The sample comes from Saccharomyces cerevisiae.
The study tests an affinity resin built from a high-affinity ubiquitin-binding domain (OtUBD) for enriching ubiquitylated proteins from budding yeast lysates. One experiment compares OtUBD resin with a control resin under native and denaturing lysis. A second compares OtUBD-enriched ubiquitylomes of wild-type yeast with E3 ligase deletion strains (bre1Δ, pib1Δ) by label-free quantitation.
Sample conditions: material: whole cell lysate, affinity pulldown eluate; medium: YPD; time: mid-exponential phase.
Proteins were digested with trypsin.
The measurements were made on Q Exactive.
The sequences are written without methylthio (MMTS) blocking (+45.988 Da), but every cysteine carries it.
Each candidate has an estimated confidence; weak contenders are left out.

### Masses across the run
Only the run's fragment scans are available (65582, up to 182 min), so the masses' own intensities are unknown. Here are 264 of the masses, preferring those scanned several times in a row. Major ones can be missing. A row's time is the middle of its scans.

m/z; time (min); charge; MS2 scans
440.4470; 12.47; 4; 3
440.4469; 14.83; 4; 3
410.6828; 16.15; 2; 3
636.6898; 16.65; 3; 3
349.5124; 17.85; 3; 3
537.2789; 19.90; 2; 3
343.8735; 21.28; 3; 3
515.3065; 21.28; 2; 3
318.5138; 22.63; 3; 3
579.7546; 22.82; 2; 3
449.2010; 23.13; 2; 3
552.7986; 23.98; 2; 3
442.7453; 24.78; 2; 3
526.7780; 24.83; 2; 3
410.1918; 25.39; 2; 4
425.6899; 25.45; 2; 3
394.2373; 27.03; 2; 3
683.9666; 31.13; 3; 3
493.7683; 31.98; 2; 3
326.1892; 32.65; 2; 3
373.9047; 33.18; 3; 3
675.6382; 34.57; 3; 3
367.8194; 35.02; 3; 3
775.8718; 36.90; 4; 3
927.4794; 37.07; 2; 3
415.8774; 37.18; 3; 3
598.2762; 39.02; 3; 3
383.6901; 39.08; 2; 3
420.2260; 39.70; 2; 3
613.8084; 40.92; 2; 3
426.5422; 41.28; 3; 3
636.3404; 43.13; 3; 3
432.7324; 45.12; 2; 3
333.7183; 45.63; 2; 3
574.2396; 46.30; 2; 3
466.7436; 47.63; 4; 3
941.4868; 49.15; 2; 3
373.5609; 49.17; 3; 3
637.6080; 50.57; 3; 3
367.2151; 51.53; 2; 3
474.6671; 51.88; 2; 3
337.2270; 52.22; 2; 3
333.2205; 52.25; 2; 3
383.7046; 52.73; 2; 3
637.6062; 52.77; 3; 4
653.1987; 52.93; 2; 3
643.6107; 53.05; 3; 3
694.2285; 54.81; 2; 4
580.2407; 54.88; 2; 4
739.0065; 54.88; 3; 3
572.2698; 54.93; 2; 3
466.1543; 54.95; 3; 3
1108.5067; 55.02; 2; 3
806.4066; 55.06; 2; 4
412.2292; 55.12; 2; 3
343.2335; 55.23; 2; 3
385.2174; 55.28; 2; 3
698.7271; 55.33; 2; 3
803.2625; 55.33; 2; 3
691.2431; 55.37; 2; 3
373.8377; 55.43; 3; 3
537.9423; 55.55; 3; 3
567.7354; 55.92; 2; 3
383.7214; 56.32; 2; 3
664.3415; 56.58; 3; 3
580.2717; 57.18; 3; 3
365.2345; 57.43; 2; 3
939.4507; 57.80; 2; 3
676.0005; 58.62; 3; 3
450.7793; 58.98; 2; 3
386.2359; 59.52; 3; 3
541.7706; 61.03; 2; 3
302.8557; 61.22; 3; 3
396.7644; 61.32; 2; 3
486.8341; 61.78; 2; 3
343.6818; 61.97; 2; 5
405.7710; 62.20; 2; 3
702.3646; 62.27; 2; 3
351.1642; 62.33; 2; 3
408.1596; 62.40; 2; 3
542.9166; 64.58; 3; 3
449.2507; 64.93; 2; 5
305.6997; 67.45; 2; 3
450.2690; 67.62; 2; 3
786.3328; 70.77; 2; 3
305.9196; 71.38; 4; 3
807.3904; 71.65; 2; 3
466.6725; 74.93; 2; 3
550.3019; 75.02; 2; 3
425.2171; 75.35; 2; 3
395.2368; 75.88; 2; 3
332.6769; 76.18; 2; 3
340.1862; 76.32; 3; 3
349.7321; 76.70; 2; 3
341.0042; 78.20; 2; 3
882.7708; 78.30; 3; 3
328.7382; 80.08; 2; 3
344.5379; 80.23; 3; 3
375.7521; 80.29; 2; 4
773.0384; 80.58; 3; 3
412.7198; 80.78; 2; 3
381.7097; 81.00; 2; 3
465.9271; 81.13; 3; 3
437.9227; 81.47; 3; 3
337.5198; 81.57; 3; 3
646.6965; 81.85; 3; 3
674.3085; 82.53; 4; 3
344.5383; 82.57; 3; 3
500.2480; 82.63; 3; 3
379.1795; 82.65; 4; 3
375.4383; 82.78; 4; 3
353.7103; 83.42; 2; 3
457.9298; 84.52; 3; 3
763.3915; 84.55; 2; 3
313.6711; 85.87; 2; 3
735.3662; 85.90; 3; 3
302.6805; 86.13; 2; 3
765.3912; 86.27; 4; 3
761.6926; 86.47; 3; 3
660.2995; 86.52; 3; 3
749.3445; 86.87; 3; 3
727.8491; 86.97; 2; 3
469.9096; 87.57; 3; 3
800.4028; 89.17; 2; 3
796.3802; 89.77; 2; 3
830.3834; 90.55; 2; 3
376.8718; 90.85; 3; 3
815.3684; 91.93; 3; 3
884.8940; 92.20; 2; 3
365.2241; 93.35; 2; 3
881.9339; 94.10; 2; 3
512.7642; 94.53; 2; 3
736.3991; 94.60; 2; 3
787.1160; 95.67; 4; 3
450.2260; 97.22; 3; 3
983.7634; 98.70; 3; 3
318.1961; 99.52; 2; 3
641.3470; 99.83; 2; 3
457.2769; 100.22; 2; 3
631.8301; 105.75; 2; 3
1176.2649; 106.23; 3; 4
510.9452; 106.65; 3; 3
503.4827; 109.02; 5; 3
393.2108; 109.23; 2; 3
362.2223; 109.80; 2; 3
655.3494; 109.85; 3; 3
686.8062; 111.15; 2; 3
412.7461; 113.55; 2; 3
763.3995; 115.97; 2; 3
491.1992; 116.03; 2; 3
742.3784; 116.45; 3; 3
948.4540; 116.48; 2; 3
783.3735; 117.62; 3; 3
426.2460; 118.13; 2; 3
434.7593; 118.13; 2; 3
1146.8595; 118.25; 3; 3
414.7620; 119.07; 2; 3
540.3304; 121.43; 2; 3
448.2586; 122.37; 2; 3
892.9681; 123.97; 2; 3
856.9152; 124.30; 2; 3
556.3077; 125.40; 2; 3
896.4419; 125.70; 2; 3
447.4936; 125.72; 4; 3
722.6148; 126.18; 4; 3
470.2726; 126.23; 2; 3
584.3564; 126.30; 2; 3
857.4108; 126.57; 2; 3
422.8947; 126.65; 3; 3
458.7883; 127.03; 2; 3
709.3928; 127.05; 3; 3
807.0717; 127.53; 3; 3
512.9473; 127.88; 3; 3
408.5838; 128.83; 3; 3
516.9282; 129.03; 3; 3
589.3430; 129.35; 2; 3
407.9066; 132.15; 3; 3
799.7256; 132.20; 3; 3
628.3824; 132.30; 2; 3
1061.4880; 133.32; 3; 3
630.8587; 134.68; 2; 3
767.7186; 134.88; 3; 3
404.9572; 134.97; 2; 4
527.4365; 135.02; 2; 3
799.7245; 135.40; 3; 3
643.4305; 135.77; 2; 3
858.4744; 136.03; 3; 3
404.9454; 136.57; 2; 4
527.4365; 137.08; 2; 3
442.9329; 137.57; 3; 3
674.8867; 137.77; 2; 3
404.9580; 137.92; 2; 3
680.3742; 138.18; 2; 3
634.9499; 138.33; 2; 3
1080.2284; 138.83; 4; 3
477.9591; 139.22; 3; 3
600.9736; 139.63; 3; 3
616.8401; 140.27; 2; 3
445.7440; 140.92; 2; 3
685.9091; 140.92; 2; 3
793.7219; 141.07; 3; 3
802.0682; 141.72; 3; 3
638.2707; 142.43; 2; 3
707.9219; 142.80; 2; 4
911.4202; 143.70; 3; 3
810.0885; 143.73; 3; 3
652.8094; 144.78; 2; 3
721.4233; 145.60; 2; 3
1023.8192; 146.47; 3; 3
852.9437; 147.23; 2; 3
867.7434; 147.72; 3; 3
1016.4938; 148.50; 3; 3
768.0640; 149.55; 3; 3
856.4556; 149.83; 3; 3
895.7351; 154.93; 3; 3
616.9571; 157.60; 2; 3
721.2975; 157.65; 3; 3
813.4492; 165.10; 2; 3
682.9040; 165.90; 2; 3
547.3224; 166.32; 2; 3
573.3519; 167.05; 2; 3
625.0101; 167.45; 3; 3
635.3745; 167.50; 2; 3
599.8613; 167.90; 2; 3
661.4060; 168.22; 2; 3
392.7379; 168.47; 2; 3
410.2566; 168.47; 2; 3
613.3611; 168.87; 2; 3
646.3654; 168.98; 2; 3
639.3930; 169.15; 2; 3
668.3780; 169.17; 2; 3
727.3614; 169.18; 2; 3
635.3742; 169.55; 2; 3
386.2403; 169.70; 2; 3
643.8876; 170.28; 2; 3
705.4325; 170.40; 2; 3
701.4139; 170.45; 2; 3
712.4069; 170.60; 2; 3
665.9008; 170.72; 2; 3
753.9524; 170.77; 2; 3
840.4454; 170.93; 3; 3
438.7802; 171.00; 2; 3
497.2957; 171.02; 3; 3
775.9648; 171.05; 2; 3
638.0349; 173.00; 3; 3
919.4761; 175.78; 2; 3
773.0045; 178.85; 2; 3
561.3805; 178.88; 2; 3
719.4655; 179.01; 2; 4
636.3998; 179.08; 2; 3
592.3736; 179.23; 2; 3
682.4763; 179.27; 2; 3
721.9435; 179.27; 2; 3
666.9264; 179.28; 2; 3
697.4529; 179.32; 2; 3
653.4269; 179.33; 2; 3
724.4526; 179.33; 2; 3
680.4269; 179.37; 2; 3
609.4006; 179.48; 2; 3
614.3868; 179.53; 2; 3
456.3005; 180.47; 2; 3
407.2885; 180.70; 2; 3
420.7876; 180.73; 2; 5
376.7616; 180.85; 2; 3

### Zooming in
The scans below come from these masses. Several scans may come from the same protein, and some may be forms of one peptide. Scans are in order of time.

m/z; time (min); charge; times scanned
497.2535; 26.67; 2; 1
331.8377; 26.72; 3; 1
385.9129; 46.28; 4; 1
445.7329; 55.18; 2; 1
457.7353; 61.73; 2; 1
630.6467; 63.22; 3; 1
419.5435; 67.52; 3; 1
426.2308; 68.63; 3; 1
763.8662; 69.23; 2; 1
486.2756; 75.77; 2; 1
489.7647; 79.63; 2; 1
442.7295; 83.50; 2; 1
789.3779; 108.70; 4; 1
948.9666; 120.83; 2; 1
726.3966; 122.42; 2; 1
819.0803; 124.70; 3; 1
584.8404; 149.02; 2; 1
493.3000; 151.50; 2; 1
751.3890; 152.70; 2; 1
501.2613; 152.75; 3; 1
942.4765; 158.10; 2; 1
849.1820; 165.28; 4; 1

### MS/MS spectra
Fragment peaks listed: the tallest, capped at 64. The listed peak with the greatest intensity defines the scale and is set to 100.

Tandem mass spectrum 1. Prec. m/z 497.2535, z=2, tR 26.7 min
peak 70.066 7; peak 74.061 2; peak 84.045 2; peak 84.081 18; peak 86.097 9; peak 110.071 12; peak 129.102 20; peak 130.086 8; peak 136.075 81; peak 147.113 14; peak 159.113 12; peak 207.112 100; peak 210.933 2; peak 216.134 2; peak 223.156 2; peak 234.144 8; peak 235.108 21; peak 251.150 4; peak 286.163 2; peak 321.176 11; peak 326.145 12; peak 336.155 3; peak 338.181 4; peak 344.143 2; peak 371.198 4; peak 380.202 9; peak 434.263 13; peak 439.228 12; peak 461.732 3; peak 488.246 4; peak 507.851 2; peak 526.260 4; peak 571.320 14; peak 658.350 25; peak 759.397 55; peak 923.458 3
Fragment annotation:
147.113 → y1
234.144 → y2
321.176 → y3
434.263 → y4
571.320 → y5
286.163 → y5²⁺
658.350 → y6
759.397 → y7
380.202 → y7²⁺
461.732 → y8²⁺
235.108 → b2
336.155 → b3
129.102 → y1-H2O
130.086 → y1-NH3
216.134 → y2-H2O
371.198 → y7-H2O²⁺
207.112 → a2
488.246 → p-H2O²⁺
223.156 → int HL-CO
251.150 → int HL
326.145 → int TSH
338.181 → int SHL
439.228 → int TSHL
74.061 → Imm-T
84.081 → Imm-K-NH3
86.097 → Imm-L/I
110.071 → Imm-H
136.075 → Imm-Y
Interpretation: AYTSHLSSK
ID confidence: 99%
Next best: nothing close

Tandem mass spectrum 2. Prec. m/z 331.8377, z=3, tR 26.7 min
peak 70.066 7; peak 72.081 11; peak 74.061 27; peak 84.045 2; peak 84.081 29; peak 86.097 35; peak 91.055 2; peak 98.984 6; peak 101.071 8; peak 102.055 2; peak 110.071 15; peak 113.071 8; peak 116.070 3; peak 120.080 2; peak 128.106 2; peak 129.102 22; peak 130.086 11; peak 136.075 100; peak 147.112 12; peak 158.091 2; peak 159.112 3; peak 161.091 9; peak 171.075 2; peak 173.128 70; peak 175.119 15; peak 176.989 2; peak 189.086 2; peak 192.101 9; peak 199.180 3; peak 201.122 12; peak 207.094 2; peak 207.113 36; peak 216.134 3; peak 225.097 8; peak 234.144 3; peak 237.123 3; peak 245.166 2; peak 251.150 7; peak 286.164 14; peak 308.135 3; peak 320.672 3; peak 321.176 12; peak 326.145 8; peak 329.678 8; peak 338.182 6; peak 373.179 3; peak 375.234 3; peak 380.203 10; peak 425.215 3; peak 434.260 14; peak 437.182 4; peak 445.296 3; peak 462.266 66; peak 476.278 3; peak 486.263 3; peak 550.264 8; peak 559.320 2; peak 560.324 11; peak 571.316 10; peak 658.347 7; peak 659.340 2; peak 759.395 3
The same neutral mass as scan 1, in a different charge state and at about the same time. The peaks in common include that scan's y2, y3, y4, y5, y5²⁺, y6, y7 and y7²⁺.
Fragment annotation:
147.112 → y1
74.061 → y1²⁺
234.144 → y2
321.176 → y3
161.091 → y3²⁺
434.260 → y4
571.316 → y5
286.164 → y5²⁺
658.347 → y6
329.678 → y6²⁺
759.395 → y7
380.203 → y7²⁺
129.102 → y1-H2O
130.086 → y1-NH3
216.134 → y2-H2O
320.672 → y6-H2O²⁺
207.113 → a2
171.075 → int TS-H2O
173.128 → int LS-CO
189.086 → int TS
201.122 → int LS
225.097 → int SH
251.150 → int HL
308.135 → int TSH-H2O
326.145 → int TSH
338.182 → int SHL
425.215 → int SHLS
84.081 → Imm-K-NH3
86.097 → Imm-L/I
110.071 → Imm-H
136.075 → Imm-Y
Interpretation: AYTSHLSSK
ID confidence: 99%
Next best: nothing close

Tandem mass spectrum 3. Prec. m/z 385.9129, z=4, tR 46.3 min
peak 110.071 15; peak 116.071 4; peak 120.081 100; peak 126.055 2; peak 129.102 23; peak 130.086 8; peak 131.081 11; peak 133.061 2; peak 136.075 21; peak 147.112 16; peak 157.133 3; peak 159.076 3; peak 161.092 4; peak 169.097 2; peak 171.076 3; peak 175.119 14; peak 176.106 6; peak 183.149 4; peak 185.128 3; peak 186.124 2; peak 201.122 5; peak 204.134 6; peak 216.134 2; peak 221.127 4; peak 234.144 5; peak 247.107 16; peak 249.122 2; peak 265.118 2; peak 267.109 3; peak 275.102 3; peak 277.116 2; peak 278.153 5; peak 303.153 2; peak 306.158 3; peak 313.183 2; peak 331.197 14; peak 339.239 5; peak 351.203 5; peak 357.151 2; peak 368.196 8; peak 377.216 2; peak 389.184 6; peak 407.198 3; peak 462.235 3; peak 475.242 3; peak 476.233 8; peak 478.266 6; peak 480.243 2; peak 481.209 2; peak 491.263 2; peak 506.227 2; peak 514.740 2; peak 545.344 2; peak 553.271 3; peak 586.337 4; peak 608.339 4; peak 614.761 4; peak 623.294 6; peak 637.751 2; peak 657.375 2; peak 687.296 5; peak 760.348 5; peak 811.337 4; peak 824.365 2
Fragment annotation:
175.119 → y1
306.158 → y2
687.296 → y5
481.209 → y7²⁺
249.122 → b2
623.294 → y5-CH4SO
637.751 → y10-H2O²⁺
221.127 → a2
110.071 → Imm-H
120.081 → Imm-F
Interpretation: FTSDEHHFSM(ox)MR
ID confidence: 90%
Next best: FTSDEHHFSMM(ox)R (confidence 5%)

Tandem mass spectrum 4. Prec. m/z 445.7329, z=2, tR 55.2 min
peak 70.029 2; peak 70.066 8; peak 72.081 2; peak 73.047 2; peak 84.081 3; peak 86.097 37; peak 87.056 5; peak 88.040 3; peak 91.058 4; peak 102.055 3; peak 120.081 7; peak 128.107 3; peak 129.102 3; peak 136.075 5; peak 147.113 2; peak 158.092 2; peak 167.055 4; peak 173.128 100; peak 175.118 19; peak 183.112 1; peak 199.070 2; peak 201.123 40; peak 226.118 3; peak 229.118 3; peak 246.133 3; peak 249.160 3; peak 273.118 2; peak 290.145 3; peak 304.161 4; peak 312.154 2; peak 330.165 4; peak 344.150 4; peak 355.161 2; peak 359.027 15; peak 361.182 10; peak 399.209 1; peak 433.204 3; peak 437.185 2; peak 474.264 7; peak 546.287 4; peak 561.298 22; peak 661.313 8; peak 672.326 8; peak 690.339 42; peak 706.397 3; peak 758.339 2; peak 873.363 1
Fragment annotation:
175.118 → y1
290.145 → y2
361.182 → y3
474.264 → y4
561.298 → y5
690.339 → y6
201.123 → b2
330.165 → b3
158.092 → y1-NH3
273.118 → y2-NH3
672.326 → y6-H2O
183.112 → b2-H2O
312.154 → b3-H2O
173.128 → a2
86.097 → Imm-L/I
88.040 → Imm-D
102.055 → Imm-E
Interpretation: SIESLADR
ID confidence: 99%
Next best: nothing close

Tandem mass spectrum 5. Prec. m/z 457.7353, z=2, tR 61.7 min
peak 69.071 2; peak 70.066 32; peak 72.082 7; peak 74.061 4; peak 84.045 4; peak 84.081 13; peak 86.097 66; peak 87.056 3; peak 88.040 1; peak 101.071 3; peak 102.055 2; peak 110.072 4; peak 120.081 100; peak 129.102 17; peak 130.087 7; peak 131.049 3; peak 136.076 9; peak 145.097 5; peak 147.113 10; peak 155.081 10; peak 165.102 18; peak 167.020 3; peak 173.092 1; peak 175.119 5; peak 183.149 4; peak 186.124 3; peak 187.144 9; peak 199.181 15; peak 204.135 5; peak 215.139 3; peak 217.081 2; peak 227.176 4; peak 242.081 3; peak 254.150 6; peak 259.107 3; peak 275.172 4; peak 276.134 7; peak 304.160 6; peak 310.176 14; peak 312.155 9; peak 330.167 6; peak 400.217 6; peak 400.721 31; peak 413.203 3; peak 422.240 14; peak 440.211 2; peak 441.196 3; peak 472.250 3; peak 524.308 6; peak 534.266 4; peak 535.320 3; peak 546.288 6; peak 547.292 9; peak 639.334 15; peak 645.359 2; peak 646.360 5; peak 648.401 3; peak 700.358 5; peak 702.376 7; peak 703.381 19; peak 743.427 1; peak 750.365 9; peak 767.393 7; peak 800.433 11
Fragment annotation:
147.113 → y1
310.176 → y2
524.308 → y4
639.334 → y5
767.393 → y6
276.134 → b2
129.102 → y1-H2O
130.087 → y1-NH3
750.365 → y6-NH3
259.107 → b2-NH3
187.144 → int TL-CO
215.139 → int TL
217.081 → int DT
312.155 → int DTL-H2O
330.167 → int DTL
74.061 → Imm-T
84.045 → Imm-Q-NH3
84.081 → Imm-K-NH3
86.097 → Imm-L/I
88.040 → Imm-D
101.071 → Imm-Q
120.081 → Imm-F
136.076 → Imm-Y
Interpretation: FQDTLYK
ID confidence: 90%
Next best: nothing close

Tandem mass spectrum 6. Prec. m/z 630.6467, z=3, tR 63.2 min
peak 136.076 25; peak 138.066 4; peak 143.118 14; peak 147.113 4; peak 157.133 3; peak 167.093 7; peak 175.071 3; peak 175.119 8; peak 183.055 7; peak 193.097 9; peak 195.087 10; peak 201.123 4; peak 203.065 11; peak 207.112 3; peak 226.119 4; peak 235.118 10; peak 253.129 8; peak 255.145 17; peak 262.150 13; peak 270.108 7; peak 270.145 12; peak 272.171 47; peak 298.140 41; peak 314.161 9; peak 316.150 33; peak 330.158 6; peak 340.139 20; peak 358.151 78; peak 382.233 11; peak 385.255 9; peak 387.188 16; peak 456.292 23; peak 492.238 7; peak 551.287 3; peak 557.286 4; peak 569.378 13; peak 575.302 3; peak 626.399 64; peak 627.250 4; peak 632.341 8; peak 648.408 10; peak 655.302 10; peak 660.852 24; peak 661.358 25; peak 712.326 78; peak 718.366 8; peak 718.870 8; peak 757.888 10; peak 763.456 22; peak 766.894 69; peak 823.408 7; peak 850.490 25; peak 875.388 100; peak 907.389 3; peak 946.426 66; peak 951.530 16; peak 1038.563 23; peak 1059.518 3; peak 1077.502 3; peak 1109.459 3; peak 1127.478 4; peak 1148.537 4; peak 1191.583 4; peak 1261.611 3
Fragment annotation:
175.119 → y1
272.171 → y2
385.255 → y3
456.292 → y4
569.378 → y5
626.399 → y6
763.456 → y7
382.233 → y7²⁺
850.490 → y8
951.530 → y9
1038.563 → y10
632.341 → y12²⁺
660.852 → y13²⁺
718.366 → y14²⁺
766.894 → y15²⁺
557.286 → y16³⁺
358.151 → b3
627.250 → b6
1127.478 → b11
255.145 → y2-NH3
575.302 → y11-NH3²⁺
757.888 → y15-H2O²⁺
340.139 → b3-H2O
1109.459 → b11-H2O
193.097 → a2
330.158 → a3
167.093 → int GH-CO
195.087 → int GH
226.119 → int PQ
235.118 → int HP
270.108 → int PDG
136.076 → Imm-Y
661.358 → y13²⁺+i
718.870 → y14²⁺+i
Interpretation: YGHPDGPQSTSHGIALPR
ID confidence: 99%
Next best: nothing close
Another precursor seems to contribute: DSLAYGYTESR (2+, m/z 631.29): b2 203.065, y2 262.150, b3 316.150, b4 387.188, y4 492.238, y5 655.302, y6 712.326, y7 875.388, y8 946.426

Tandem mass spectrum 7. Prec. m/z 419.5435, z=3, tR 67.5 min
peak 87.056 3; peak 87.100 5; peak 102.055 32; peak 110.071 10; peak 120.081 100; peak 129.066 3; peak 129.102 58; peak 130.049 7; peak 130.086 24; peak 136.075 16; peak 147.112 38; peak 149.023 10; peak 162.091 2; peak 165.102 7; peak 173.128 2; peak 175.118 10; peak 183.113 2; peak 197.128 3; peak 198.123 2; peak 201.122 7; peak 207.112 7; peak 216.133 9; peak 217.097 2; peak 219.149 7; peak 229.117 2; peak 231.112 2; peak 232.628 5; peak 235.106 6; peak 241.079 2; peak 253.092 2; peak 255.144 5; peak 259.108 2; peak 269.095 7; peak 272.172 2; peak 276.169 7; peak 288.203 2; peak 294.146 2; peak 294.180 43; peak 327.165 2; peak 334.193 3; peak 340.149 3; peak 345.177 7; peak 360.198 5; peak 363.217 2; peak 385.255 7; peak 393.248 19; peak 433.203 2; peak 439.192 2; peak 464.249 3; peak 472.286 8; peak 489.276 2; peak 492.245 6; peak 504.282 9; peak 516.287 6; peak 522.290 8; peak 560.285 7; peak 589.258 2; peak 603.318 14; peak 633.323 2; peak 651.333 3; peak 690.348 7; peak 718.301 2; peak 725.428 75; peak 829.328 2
Fragment annotation:
147.112 → y1
294.180 → y2
393.248 → y3
197.128 → y3²⁺
522.290 → y4
651.333 → y5
216.133 → b2
345.177 → b3
492.245 → b4
129.102 → y1-H2O
130.086 → y1-NH3
276.169 → y2-H2O
504.282 → y4-H2O
633.323 → y5-H2O
198.123 → b2-H2O
327.165 → b3-H2O
589.258 → b5-NH3
718.301 → b6-NH3
464.249 → a4
201.122 → int EV-CO
229.117 → int EV
87.056 → Imm-N
102.055 → Imm-E
120.081 → Imm-F
Interpretation: SKEFNEEVFK
ID confidence: 99%
Next best: nothing close

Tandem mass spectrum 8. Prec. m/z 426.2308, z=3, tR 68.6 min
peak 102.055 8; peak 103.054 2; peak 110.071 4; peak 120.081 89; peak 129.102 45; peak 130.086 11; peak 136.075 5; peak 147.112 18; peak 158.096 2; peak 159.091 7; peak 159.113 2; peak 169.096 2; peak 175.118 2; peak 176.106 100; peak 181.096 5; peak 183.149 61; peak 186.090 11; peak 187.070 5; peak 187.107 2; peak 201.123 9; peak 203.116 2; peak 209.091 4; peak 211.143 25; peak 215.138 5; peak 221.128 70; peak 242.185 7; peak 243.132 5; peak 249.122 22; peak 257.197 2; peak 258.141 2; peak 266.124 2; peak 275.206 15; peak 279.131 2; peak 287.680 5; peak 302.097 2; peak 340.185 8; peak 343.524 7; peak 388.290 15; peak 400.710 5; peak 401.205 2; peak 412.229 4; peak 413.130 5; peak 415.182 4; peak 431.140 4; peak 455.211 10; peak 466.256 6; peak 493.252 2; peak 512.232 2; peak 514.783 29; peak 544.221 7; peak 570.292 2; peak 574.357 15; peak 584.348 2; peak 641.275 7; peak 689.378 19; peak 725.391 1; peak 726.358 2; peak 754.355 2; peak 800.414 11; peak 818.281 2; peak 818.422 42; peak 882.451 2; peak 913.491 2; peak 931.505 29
Fragment annotation:
147.112 → y1
275.206 → y2
388.290 → y3
574.357 → y5
287.680 → y5²⁺
689.378 → y6
818.422 → y7
931.505 → y8
466.256 → y8²⁺
514.783 → y9²⁺
343.524 → y9³⁺
249.122 → b2
129.102 → y1-H2O
130.086 → y1-NH3
257.197 → y2-H2O
800.414 → y7-H2O
400.710 → y7-H2O²⁺
401.205 → y7-NH3²⁺
913.491 → y8-H2O
570.292 → b5-H2O
221.128 → a2
183.149 → int PL-CO
187.070 → int GE
211.143 → int PL
215.138 → int LE-CO
242.185 → int LK
243.132 → int LE
302.097 → int EDG
340.185 → int PLE
415.182 → int LEDG
431.140 → int EDGE
455.211 → int PLED
512.232 → int PLEDG
641.275 → int PLEDGE
102.055 → Imm-E
120.081 → Imm-F
Interpretation: FTPLEDGELKK
ID confidence: 99%
Next best: nothing close

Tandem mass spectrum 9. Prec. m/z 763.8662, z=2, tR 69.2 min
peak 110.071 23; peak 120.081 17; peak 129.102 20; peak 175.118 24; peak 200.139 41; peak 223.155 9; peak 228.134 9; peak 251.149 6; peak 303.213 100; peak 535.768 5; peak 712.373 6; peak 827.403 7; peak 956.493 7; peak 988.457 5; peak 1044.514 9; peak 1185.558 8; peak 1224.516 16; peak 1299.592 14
Fragment annotation:
175.118 → y1
303.213 → y2
712.373 → y5
827.403 → y6
535.768 → y8²⁺
1185.558 → y9
1299.592 → y10
228.134 → b2
1224.516 → b10
200.139 → a2
120.081 → Imm-F
Interpretation: NLNDDKDFFDKR
ID confidence: 99%
Next best: nothing close

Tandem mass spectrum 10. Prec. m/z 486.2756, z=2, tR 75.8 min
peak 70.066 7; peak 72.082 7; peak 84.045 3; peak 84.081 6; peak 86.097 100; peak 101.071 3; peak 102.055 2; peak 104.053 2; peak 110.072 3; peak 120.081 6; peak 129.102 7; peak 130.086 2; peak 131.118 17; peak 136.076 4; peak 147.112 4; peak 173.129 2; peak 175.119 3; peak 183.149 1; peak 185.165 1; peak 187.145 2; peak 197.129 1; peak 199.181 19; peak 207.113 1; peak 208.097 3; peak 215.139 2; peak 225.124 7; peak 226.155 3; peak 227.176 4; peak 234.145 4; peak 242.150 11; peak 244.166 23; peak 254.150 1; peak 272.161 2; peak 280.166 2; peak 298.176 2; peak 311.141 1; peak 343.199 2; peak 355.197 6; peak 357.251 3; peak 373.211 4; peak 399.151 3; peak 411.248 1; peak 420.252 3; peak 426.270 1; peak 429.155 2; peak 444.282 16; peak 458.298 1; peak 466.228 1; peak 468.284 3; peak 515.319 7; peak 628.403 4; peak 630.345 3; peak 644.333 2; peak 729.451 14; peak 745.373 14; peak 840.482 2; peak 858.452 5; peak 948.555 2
Fragment annotation:
147.112 → y1
234.145 → y2
444.282 → y4
630.345 → y6
745.373 → y7
858.452 → y8
227.176 → b2
129.102 → y1-H2O
130.086 → y1-NH3
426.270 → y4-H2O
199.181 → a2
280.166 → int PLS-H2O
298.176 → int PLS
399.151 → int DADP
70.066 → Imm-P
84.081 → Imm-K-NH3
86.097 → Imm-L/I
Interpretation: ILDADPLSK
ID confidence: 98%
Next best: nothing close

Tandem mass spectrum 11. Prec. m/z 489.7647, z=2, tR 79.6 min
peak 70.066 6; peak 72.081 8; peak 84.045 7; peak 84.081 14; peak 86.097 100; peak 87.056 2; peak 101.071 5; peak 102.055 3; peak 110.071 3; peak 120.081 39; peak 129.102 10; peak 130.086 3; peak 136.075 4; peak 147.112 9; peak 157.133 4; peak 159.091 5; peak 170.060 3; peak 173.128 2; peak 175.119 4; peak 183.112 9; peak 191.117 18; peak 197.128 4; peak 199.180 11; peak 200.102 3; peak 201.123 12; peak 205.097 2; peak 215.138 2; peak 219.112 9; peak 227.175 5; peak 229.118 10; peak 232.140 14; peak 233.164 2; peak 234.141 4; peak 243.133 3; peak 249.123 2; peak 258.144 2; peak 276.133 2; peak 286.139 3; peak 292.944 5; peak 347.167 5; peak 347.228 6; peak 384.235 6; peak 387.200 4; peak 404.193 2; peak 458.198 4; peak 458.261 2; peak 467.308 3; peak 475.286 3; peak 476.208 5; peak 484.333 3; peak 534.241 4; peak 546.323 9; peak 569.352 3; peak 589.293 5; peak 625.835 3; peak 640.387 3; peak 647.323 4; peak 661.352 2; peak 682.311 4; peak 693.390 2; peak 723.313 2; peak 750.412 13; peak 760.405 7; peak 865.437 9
Fragment annotation:
147.112 → y1
234.141 → y2
347.228 → y3
475.286 → y4
546.323 → y5
693.390 → y6
750.412 → y7
865.437 → y8
229.118 → b2
286.139 → b3
129.102 → y1-H2O
130.086 → y1-NH3
458.261 → y4-NH3
201.123 → a2
258.144 → a3
191.117 → int FA-CO
200.102 → int AQ
205.097 → int GF
219.112 → int FA
276.133 → int GFA
404.193 → int GFAQ
84.045 → Imm-Q-NH3
84.081 → Imm-K-NH3
86.097 → Imm-L/I
101.071 → Imm-Q
120.081 → Imm-F
Interpretation: LDGFAQLSK
ID confidence: 99%
Next best: nothing close

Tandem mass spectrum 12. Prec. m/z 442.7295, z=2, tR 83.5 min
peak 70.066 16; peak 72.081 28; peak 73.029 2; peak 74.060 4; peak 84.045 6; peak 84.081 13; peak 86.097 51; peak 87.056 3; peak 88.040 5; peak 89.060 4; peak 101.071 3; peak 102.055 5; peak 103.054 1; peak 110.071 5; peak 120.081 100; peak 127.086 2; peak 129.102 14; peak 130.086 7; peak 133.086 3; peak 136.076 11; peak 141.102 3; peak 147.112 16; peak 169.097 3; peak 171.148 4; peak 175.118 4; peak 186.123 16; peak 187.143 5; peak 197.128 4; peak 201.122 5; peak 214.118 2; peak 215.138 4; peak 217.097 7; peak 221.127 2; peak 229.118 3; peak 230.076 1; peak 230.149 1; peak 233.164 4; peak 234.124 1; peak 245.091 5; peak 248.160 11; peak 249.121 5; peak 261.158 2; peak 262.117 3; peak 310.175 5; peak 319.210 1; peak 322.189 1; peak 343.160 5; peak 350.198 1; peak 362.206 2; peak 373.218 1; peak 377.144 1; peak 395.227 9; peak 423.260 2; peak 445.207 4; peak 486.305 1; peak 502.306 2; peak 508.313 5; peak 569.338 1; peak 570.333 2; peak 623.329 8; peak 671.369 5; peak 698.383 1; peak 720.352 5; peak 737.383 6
Fragment annotation:
147.112 → y1
248.160 → y2
395.227 → y3
508.313 → y4
623.329 → y5
737.383 → y6
262.117 → b2
377.144 → b3
129.102 → y1-H2O
130.086 → y1-NH3
230.149 → y2-H2O
720.352 → y6-NH3
245.091 → b2-NH3
234.124 → a2
201.122 → int DL-CO
221.127 → int FT-CO
229.118 → int DL
230.076 → int ND
233.164 → int LF-CO
249.121 → int FT
261.158 → int LF
343.160 → int NDL
362.206 → int LFT
74.060 → Imm-T
84.081 → Imm-K-NH3
86.097 → Imm-L/I
87.056 → Imm-N
88.040 → Imm-D
120.081 → Imm-F
Interpretation: FNDLFTK
ID confidence: 99%
Next best: nothing close

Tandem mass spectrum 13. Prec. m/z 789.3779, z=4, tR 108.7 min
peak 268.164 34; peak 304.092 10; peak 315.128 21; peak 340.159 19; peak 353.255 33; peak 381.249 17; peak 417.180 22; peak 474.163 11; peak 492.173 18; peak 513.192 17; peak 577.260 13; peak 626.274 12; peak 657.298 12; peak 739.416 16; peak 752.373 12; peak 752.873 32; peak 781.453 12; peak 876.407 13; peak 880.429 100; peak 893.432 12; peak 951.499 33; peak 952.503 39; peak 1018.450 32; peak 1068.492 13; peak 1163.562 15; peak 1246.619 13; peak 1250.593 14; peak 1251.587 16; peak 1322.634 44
Fragment annotation:
739.416 → y6
951.499 → y8
1246.619 → y11
752.373 → y14²⁺
1018.450 → y19²⁺
268.164 → b3
381.249 → b4
893.432 → b9
876.407 → b9-NH3
353.255 → a4
513.192 → int PDDAN
626.274 → int PDDANI
952.503 → y8+i
Interpretation: GPLLPDDANIISNDTDGAEASHPDHQVLSR
ID confidence: 90%
Next best: nothing close

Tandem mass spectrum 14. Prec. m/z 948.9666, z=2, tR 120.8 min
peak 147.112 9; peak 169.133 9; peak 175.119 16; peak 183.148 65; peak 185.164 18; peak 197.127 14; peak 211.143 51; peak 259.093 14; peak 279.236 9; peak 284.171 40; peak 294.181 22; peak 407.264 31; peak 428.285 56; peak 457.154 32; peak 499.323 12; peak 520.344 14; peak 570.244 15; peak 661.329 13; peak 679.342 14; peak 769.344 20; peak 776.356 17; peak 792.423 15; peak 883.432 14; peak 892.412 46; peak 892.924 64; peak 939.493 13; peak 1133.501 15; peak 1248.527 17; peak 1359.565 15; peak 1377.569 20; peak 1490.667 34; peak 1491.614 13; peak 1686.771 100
Fragment annotation:
147.112 → y1
284.171 → y2
661.329 → y5
776.356 → y6
1133.501 → y9
1248.527 → y10
1377.569 → y11
1490.667 → y12
1686.771 → y14
892.412 → y15²⁺
211.143 → b2
407.264 → b4
520.344 → b5
1359.565 → y11-H2O
883.432 → y15-H2O²⁺
183.148 → a2
169.133 → int PV-CO
197.127 → int PV
294.181 → int PPV
Interpretation: LPPVLEDEIDDETFHK
ID confidence: 99%
Next best: nothing close

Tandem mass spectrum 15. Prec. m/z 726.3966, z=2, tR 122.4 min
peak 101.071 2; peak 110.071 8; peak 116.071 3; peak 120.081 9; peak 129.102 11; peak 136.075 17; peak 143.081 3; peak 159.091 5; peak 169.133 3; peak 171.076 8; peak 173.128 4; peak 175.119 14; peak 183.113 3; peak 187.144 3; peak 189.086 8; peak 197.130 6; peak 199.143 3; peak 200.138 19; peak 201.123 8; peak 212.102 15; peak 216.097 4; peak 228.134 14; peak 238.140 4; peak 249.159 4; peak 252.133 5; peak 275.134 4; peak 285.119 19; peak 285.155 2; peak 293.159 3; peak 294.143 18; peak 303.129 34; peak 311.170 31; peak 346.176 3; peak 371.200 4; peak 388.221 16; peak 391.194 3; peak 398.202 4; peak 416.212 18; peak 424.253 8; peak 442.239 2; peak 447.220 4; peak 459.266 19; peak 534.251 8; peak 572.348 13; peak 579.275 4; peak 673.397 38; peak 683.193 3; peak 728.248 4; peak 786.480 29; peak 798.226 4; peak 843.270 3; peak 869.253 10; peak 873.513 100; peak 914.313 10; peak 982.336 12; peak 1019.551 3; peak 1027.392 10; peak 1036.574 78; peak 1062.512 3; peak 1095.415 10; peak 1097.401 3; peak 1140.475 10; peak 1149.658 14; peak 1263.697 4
Fragment annotation:
175.119 → y1
459.266 → y4
572.348 → y5
673.397 → y6
786.480 → y7
873.513 → y8
1036.574 → y9
1149.658 → y10
1263.697 → y11
189.086 → b2
303.129 → b3
416.212 → b4
579.275 → b5
371.200 → y3-NH3
442.239 → y4-NH3
1019.551 → y9-NH3
171.076 → b2-H2O
285.119 → b3-H2O
398.202 → b4-H2O
275.134 → a3
173.128 → int SL-CO
183.113 → int SL-H2O
200.138 → int NL-CO
201.123 → int SL
216.097 → int TN
228.134 → int NL
285.155 → int ANV
391.194 → int NLY
136.075 → Imm-Y
Interpretation: STNLYSLTIANVR
ID confidence: 99%
Next best: nothing close

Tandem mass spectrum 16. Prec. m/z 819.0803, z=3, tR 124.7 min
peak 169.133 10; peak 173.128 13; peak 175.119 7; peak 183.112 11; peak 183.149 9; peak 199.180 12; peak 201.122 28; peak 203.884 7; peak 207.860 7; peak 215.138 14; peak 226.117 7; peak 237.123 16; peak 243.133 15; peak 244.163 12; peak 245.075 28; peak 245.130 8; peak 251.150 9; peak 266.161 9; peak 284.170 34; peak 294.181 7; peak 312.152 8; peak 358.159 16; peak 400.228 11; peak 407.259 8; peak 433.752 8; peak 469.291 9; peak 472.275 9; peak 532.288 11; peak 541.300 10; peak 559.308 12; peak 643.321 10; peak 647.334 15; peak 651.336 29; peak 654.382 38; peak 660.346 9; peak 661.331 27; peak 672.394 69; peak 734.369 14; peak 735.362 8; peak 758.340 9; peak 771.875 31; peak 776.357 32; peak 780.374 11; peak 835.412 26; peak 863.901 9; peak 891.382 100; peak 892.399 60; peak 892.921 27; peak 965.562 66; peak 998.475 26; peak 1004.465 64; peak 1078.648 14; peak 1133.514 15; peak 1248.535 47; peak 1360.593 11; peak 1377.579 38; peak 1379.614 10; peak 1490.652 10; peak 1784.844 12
Against scan 14, this peptide measures about 558.30 Da heavier. Recurring here: scan 14's y2, y5, y6, y9, y10, y11 and y12. Moved by the same mass: that scan's b4 to 965.562 (b9 here), b5 to 1078.648 (b10 here).
Fragment annotation:
284.170 → y2
532.288 → y4
661.331 → y5
776.357 → y6
891.382 → y7
1004.465 → y8
1133.514 → y9
1248.535 → y10
1377.579 → y11
1490.652 → y12
201.122 → b2
559.308 → b5
672.394 → b6
433.752 → b8²⁺
965.562 → b9
1078.648 → b10
266.161 → y2-H2O
643.321 → y5-H2O
758.340 → y6-H2O
183.112 → b2-H2O
312.152 → b3-H2O
541.300 → b5-H2O
654.382 → b6-H2O
173.128 → a2
215.138 → int LE-CO
243.133 → int LE
245.075 → int ED
294.181 → int PPV
358.159 → int LED
472.275 → int ETKL
651.336 → int PPVLED
Interpretation: LSETKLPPVLEDEIDDETFHK
ID confidence: 99%
Next best: nothing close

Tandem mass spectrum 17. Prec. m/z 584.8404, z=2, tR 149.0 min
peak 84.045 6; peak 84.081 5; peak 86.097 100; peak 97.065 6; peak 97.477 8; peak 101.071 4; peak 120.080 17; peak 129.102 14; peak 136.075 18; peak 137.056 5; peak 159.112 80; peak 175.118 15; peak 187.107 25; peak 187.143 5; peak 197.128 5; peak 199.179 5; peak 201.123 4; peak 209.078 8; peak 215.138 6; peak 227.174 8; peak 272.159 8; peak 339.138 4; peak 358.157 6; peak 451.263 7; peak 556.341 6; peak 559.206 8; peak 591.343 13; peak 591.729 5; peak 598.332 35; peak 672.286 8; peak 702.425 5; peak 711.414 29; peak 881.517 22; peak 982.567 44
Fragment annotation:
175.118 → y1
451.263 → y3
598.332 → y4
711.414 → y5
881.517 → y7
982.567 → y8
187.107 → b2
159.112 → a2
199.179 → int LI-CO
201.123 → int VT
227.174 → int LI
272.159 → int TGL
86.097 → Imm-L/I
120.080 → Imm-F
136.075 → Imm-Y
Interpretation: SVTGLIFYLR
ID confidence: 99%
Next best: nothing close

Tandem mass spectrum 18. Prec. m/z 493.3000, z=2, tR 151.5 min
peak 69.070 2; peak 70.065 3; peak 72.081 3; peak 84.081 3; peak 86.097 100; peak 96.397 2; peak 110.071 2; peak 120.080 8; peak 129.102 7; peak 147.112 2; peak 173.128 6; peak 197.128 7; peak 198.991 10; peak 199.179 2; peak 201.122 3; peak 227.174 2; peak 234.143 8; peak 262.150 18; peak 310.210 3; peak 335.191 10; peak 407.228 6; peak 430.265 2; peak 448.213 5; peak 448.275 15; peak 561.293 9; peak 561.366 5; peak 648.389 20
Fragment annotation:
147.112 → y1
234.143 → y2
335.191 → y3
448.275 → y4
648.389 → y6
129.102 → y1-H2O
430.265 → y4-H2O
407.228 → b4-H2O
197.128 → a2
310.210 → a3
173.128 → int IS-CO
199.179 → int LI-CO
201.122 → int IS
227.174 → int LI
84.081 → Imm-K-NH3
86.097 → Imm-L/I
Interpretation: (pyro)-QLISILTSK
ID confidence: 99%
Next best: nothing close

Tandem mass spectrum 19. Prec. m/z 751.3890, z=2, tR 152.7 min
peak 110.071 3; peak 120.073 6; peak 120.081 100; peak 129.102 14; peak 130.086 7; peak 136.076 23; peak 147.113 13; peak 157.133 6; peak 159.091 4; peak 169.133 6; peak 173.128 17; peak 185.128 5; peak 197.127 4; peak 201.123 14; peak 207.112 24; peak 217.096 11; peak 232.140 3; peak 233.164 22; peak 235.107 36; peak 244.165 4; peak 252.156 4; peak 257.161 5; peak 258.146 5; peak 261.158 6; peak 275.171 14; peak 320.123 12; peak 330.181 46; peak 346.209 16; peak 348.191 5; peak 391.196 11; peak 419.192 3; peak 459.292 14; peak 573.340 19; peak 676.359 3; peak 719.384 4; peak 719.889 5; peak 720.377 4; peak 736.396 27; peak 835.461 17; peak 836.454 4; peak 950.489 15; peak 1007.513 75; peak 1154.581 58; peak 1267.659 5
Fragment annotation:
147.113 → y1
275.171 → y2
346.209 → y3
459.292 → y4
573.340 → y5
736.396 → y6
835.461 → y7
950.489 → y8
1007.513 → y9
1154.581 → y10
1267.659 → y11
235.107 → b2
348.191 → b3
129.102 → y1-H2O
130.086 → y1-NH3
257.161 → y2-H2O
258.146 → y2-NH3
217.096 → b2-H2O
330.181 → b3-H2O
207.112 → a2
157.133 → int LA-CO
173.128 → int SI-CO
185.128 → int LA
201.123 → int SI
233.164 → int IF-CO
261.158 → int IF
320.123 → int FGD
391.196 → int YNL
419.192 → int FGDV
120.081 → Imm-F
136.076 → Imm-Y
Interpretation: FSIFGDVYNLAQK
ID confidence: 99%
Next best: nothing close

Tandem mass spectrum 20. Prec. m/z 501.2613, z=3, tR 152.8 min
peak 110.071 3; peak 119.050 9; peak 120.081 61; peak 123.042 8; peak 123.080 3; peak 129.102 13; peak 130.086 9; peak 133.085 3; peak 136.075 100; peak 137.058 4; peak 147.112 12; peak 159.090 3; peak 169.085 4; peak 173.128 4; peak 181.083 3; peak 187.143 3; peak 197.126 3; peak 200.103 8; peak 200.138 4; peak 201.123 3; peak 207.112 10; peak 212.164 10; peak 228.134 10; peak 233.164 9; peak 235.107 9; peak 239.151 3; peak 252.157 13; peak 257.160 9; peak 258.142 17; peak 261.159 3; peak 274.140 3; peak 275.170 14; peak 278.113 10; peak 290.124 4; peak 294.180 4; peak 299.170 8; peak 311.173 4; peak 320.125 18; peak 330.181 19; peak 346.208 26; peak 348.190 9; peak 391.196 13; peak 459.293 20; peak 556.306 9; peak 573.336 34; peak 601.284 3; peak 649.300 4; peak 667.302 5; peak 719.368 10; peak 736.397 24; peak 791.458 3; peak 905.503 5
Same neutral mass as scan 19, in a different charge state and at about the same time. The peaks in common include that scan's b2, b3, y1, y2, y3, y4, y5 and y6.
Fragment annotation:
147.112 → y1
275.170 → y2
346.208 → y3
459.293 → y4
573.336 → y5
736.397 → y6
235.107 → b2
348.190 → b3
667.302 → b6
129.102 → y1-H2O
130.086 → y1-NH3
257.160 → y2-H2O
258.142 → y2-NH3
556.306 → y5-NH3
719.368 → y6-NH3
330.181 → b3-H2O
649.300 → b6-H2O
207.112 → a2
173.128 → int SI-CO
200.103 → int AQ
200.138 → int NL-CO
201.123 → int SI
228.134 → int NL
233.164 → int IF-CO
261.159 → int IF
278.113 → int YN
299.170 → int NLA
320.125 → int FGD
391.196 → int YNL
120.081 → Imm-F
136.075 → Imm-Y
Interpretation: FSIFGDVYNLAQK
ID confidence: 99%
Next best: nothing close

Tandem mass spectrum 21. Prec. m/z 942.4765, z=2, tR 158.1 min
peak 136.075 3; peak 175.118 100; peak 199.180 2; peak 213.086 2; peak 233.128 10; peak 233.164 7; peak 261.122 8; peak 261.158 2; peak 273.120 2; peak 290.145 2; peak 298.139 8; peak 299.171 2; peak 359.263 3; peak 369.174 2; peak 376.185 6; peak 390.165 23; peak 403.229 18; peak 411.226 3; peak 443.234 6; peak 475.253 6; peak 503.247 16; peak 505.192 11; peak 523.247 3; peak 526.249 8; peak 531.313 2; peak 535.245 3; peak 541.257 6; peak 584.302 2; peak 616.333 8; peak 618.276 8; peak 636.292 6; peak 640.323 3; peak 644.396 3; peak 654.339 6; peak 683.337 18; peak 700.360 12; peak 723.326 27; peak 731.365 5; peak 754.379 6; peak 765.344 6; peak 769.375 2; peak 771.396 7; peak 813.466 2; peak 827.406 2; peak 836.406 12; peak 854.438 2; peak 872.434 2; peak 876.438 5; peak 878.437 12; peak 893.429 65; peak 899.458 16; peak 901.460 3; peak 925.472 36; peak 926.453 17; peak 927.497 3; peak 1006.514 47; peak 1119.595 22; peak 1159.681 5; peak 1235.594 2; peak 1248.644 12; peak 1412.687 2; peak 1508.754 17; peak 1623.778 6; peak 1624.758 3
Fragment annotation:
175.118 → y1
290.145 → y2
535.245 → y5
723.326 → y7
836.406 → y8
893.429 → y9
1006.514 → y10
1119.595 → y11
1508.754 → y14
1623.778 → y15
261.158 → b2
376.185 → b3
765.344 → b6
1248.644 → b11
273.120 → y2-NH3
618.276 → y6-H2O
233.164 → a2
213.086 → int DP
233.128 → int PY-CO
261.122 → int PY
390.165 → int PYE
503.247 → int PYEI
505.192 → int DPYE
616.333 → int PYEIL
136.075 → Imm-Y
Interpretation: LFDPYEILGISTSASDR
ID confidence: 99%
Next best: nothing close

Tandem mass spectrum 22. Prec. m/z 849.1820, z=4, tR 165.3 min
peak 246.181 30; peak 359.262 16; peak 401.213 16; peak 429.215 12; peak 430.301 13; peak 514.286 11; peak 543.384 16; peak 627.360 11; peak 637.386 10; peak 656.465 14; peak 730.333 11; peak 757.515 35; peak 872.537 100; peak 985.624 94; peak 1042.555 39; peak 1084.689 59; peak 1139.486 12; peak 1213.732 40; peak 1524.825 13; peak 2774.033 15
Fragment annotation: none
Interpretation: none found

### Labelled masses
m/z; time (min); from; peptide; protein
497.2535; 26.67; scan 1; AYTSHLSSK; QCR10
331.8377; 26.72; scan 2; AYTSHLSSK; QCR10
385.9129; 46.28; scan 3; FTSDEHHFSM(ox)MR (site uncertain); CHO1
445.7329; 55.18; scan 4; SIESLADR; STE24
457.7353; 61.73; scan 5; FQDTLYK; QCR10
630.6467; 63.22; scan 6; YGHPDGPQSTSHGIALPR; SEC63
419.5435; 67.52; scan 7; SKEFNEEVFK; SEC63
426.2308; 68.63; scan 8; FTPLEDGELKK; STE24
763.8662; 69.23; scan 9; NLNDDKDFFDKR; SEC63
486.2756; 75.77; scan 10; ILDADPLSK; RPA43
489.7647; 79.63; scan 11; LDGFAQLSK; NUD1
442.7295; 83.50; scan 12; FNDLFTK; NUD1
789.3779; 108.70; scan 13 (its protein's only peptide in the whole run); GPLLPDDANIISNDTDGAEASHPDHQVLSR; SYT1 (rests on one peptide)
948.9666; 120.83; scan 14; LPPVLEDEIDDETFHK; STE24
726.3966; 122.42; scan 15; STNLYSLTIANVR; NUD1
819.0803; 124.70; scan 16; LSETKLPPVLEDEIDDETFHK; STE24
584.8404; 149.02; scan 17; SVTGLIFYLR; CCR4
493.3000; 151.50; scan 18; (pyro)-QLISILTSK; NUD1
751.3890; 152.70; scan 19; FSIFGDVYNLAQK; STE24
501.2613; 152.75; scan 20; FSIFGDVYNLAQK; STE24
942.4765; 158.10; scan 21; LFDPYEILGISTSASDR; SEC63
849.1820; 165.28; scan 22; unassigned; -

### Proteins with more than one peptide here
- Scans 1, 2 and 5: 2 peptides of Cytochrome b-c1 complex subunit 10, mitochondrial (QCR10, P37299). These scans cover residues 2-10 and 51-57 of its 77 residues.
- Scans 4, 8, 14, 16, 19 and 20: 5 peptides of CAAX prenyl protease 1 (STE24, P47154). These scans cover residues 41-61, 72-84 and 224-242 of its 453 residues.
- Scans 6, 7, 9 and 21: 4 peptides of Protein translocation protein SEC63 (SEC63, P14906). These scans cover residues 51-60, 123-139, 195-212 and 539-550 of its 663 residues.
- Scans 11, 12, 15 and 18: 4 peptides of Protein NUD1 (NUD1, P32336). These scans cover residues 395-401, 457-465, 704-712 and 741-753 of its 851 residues.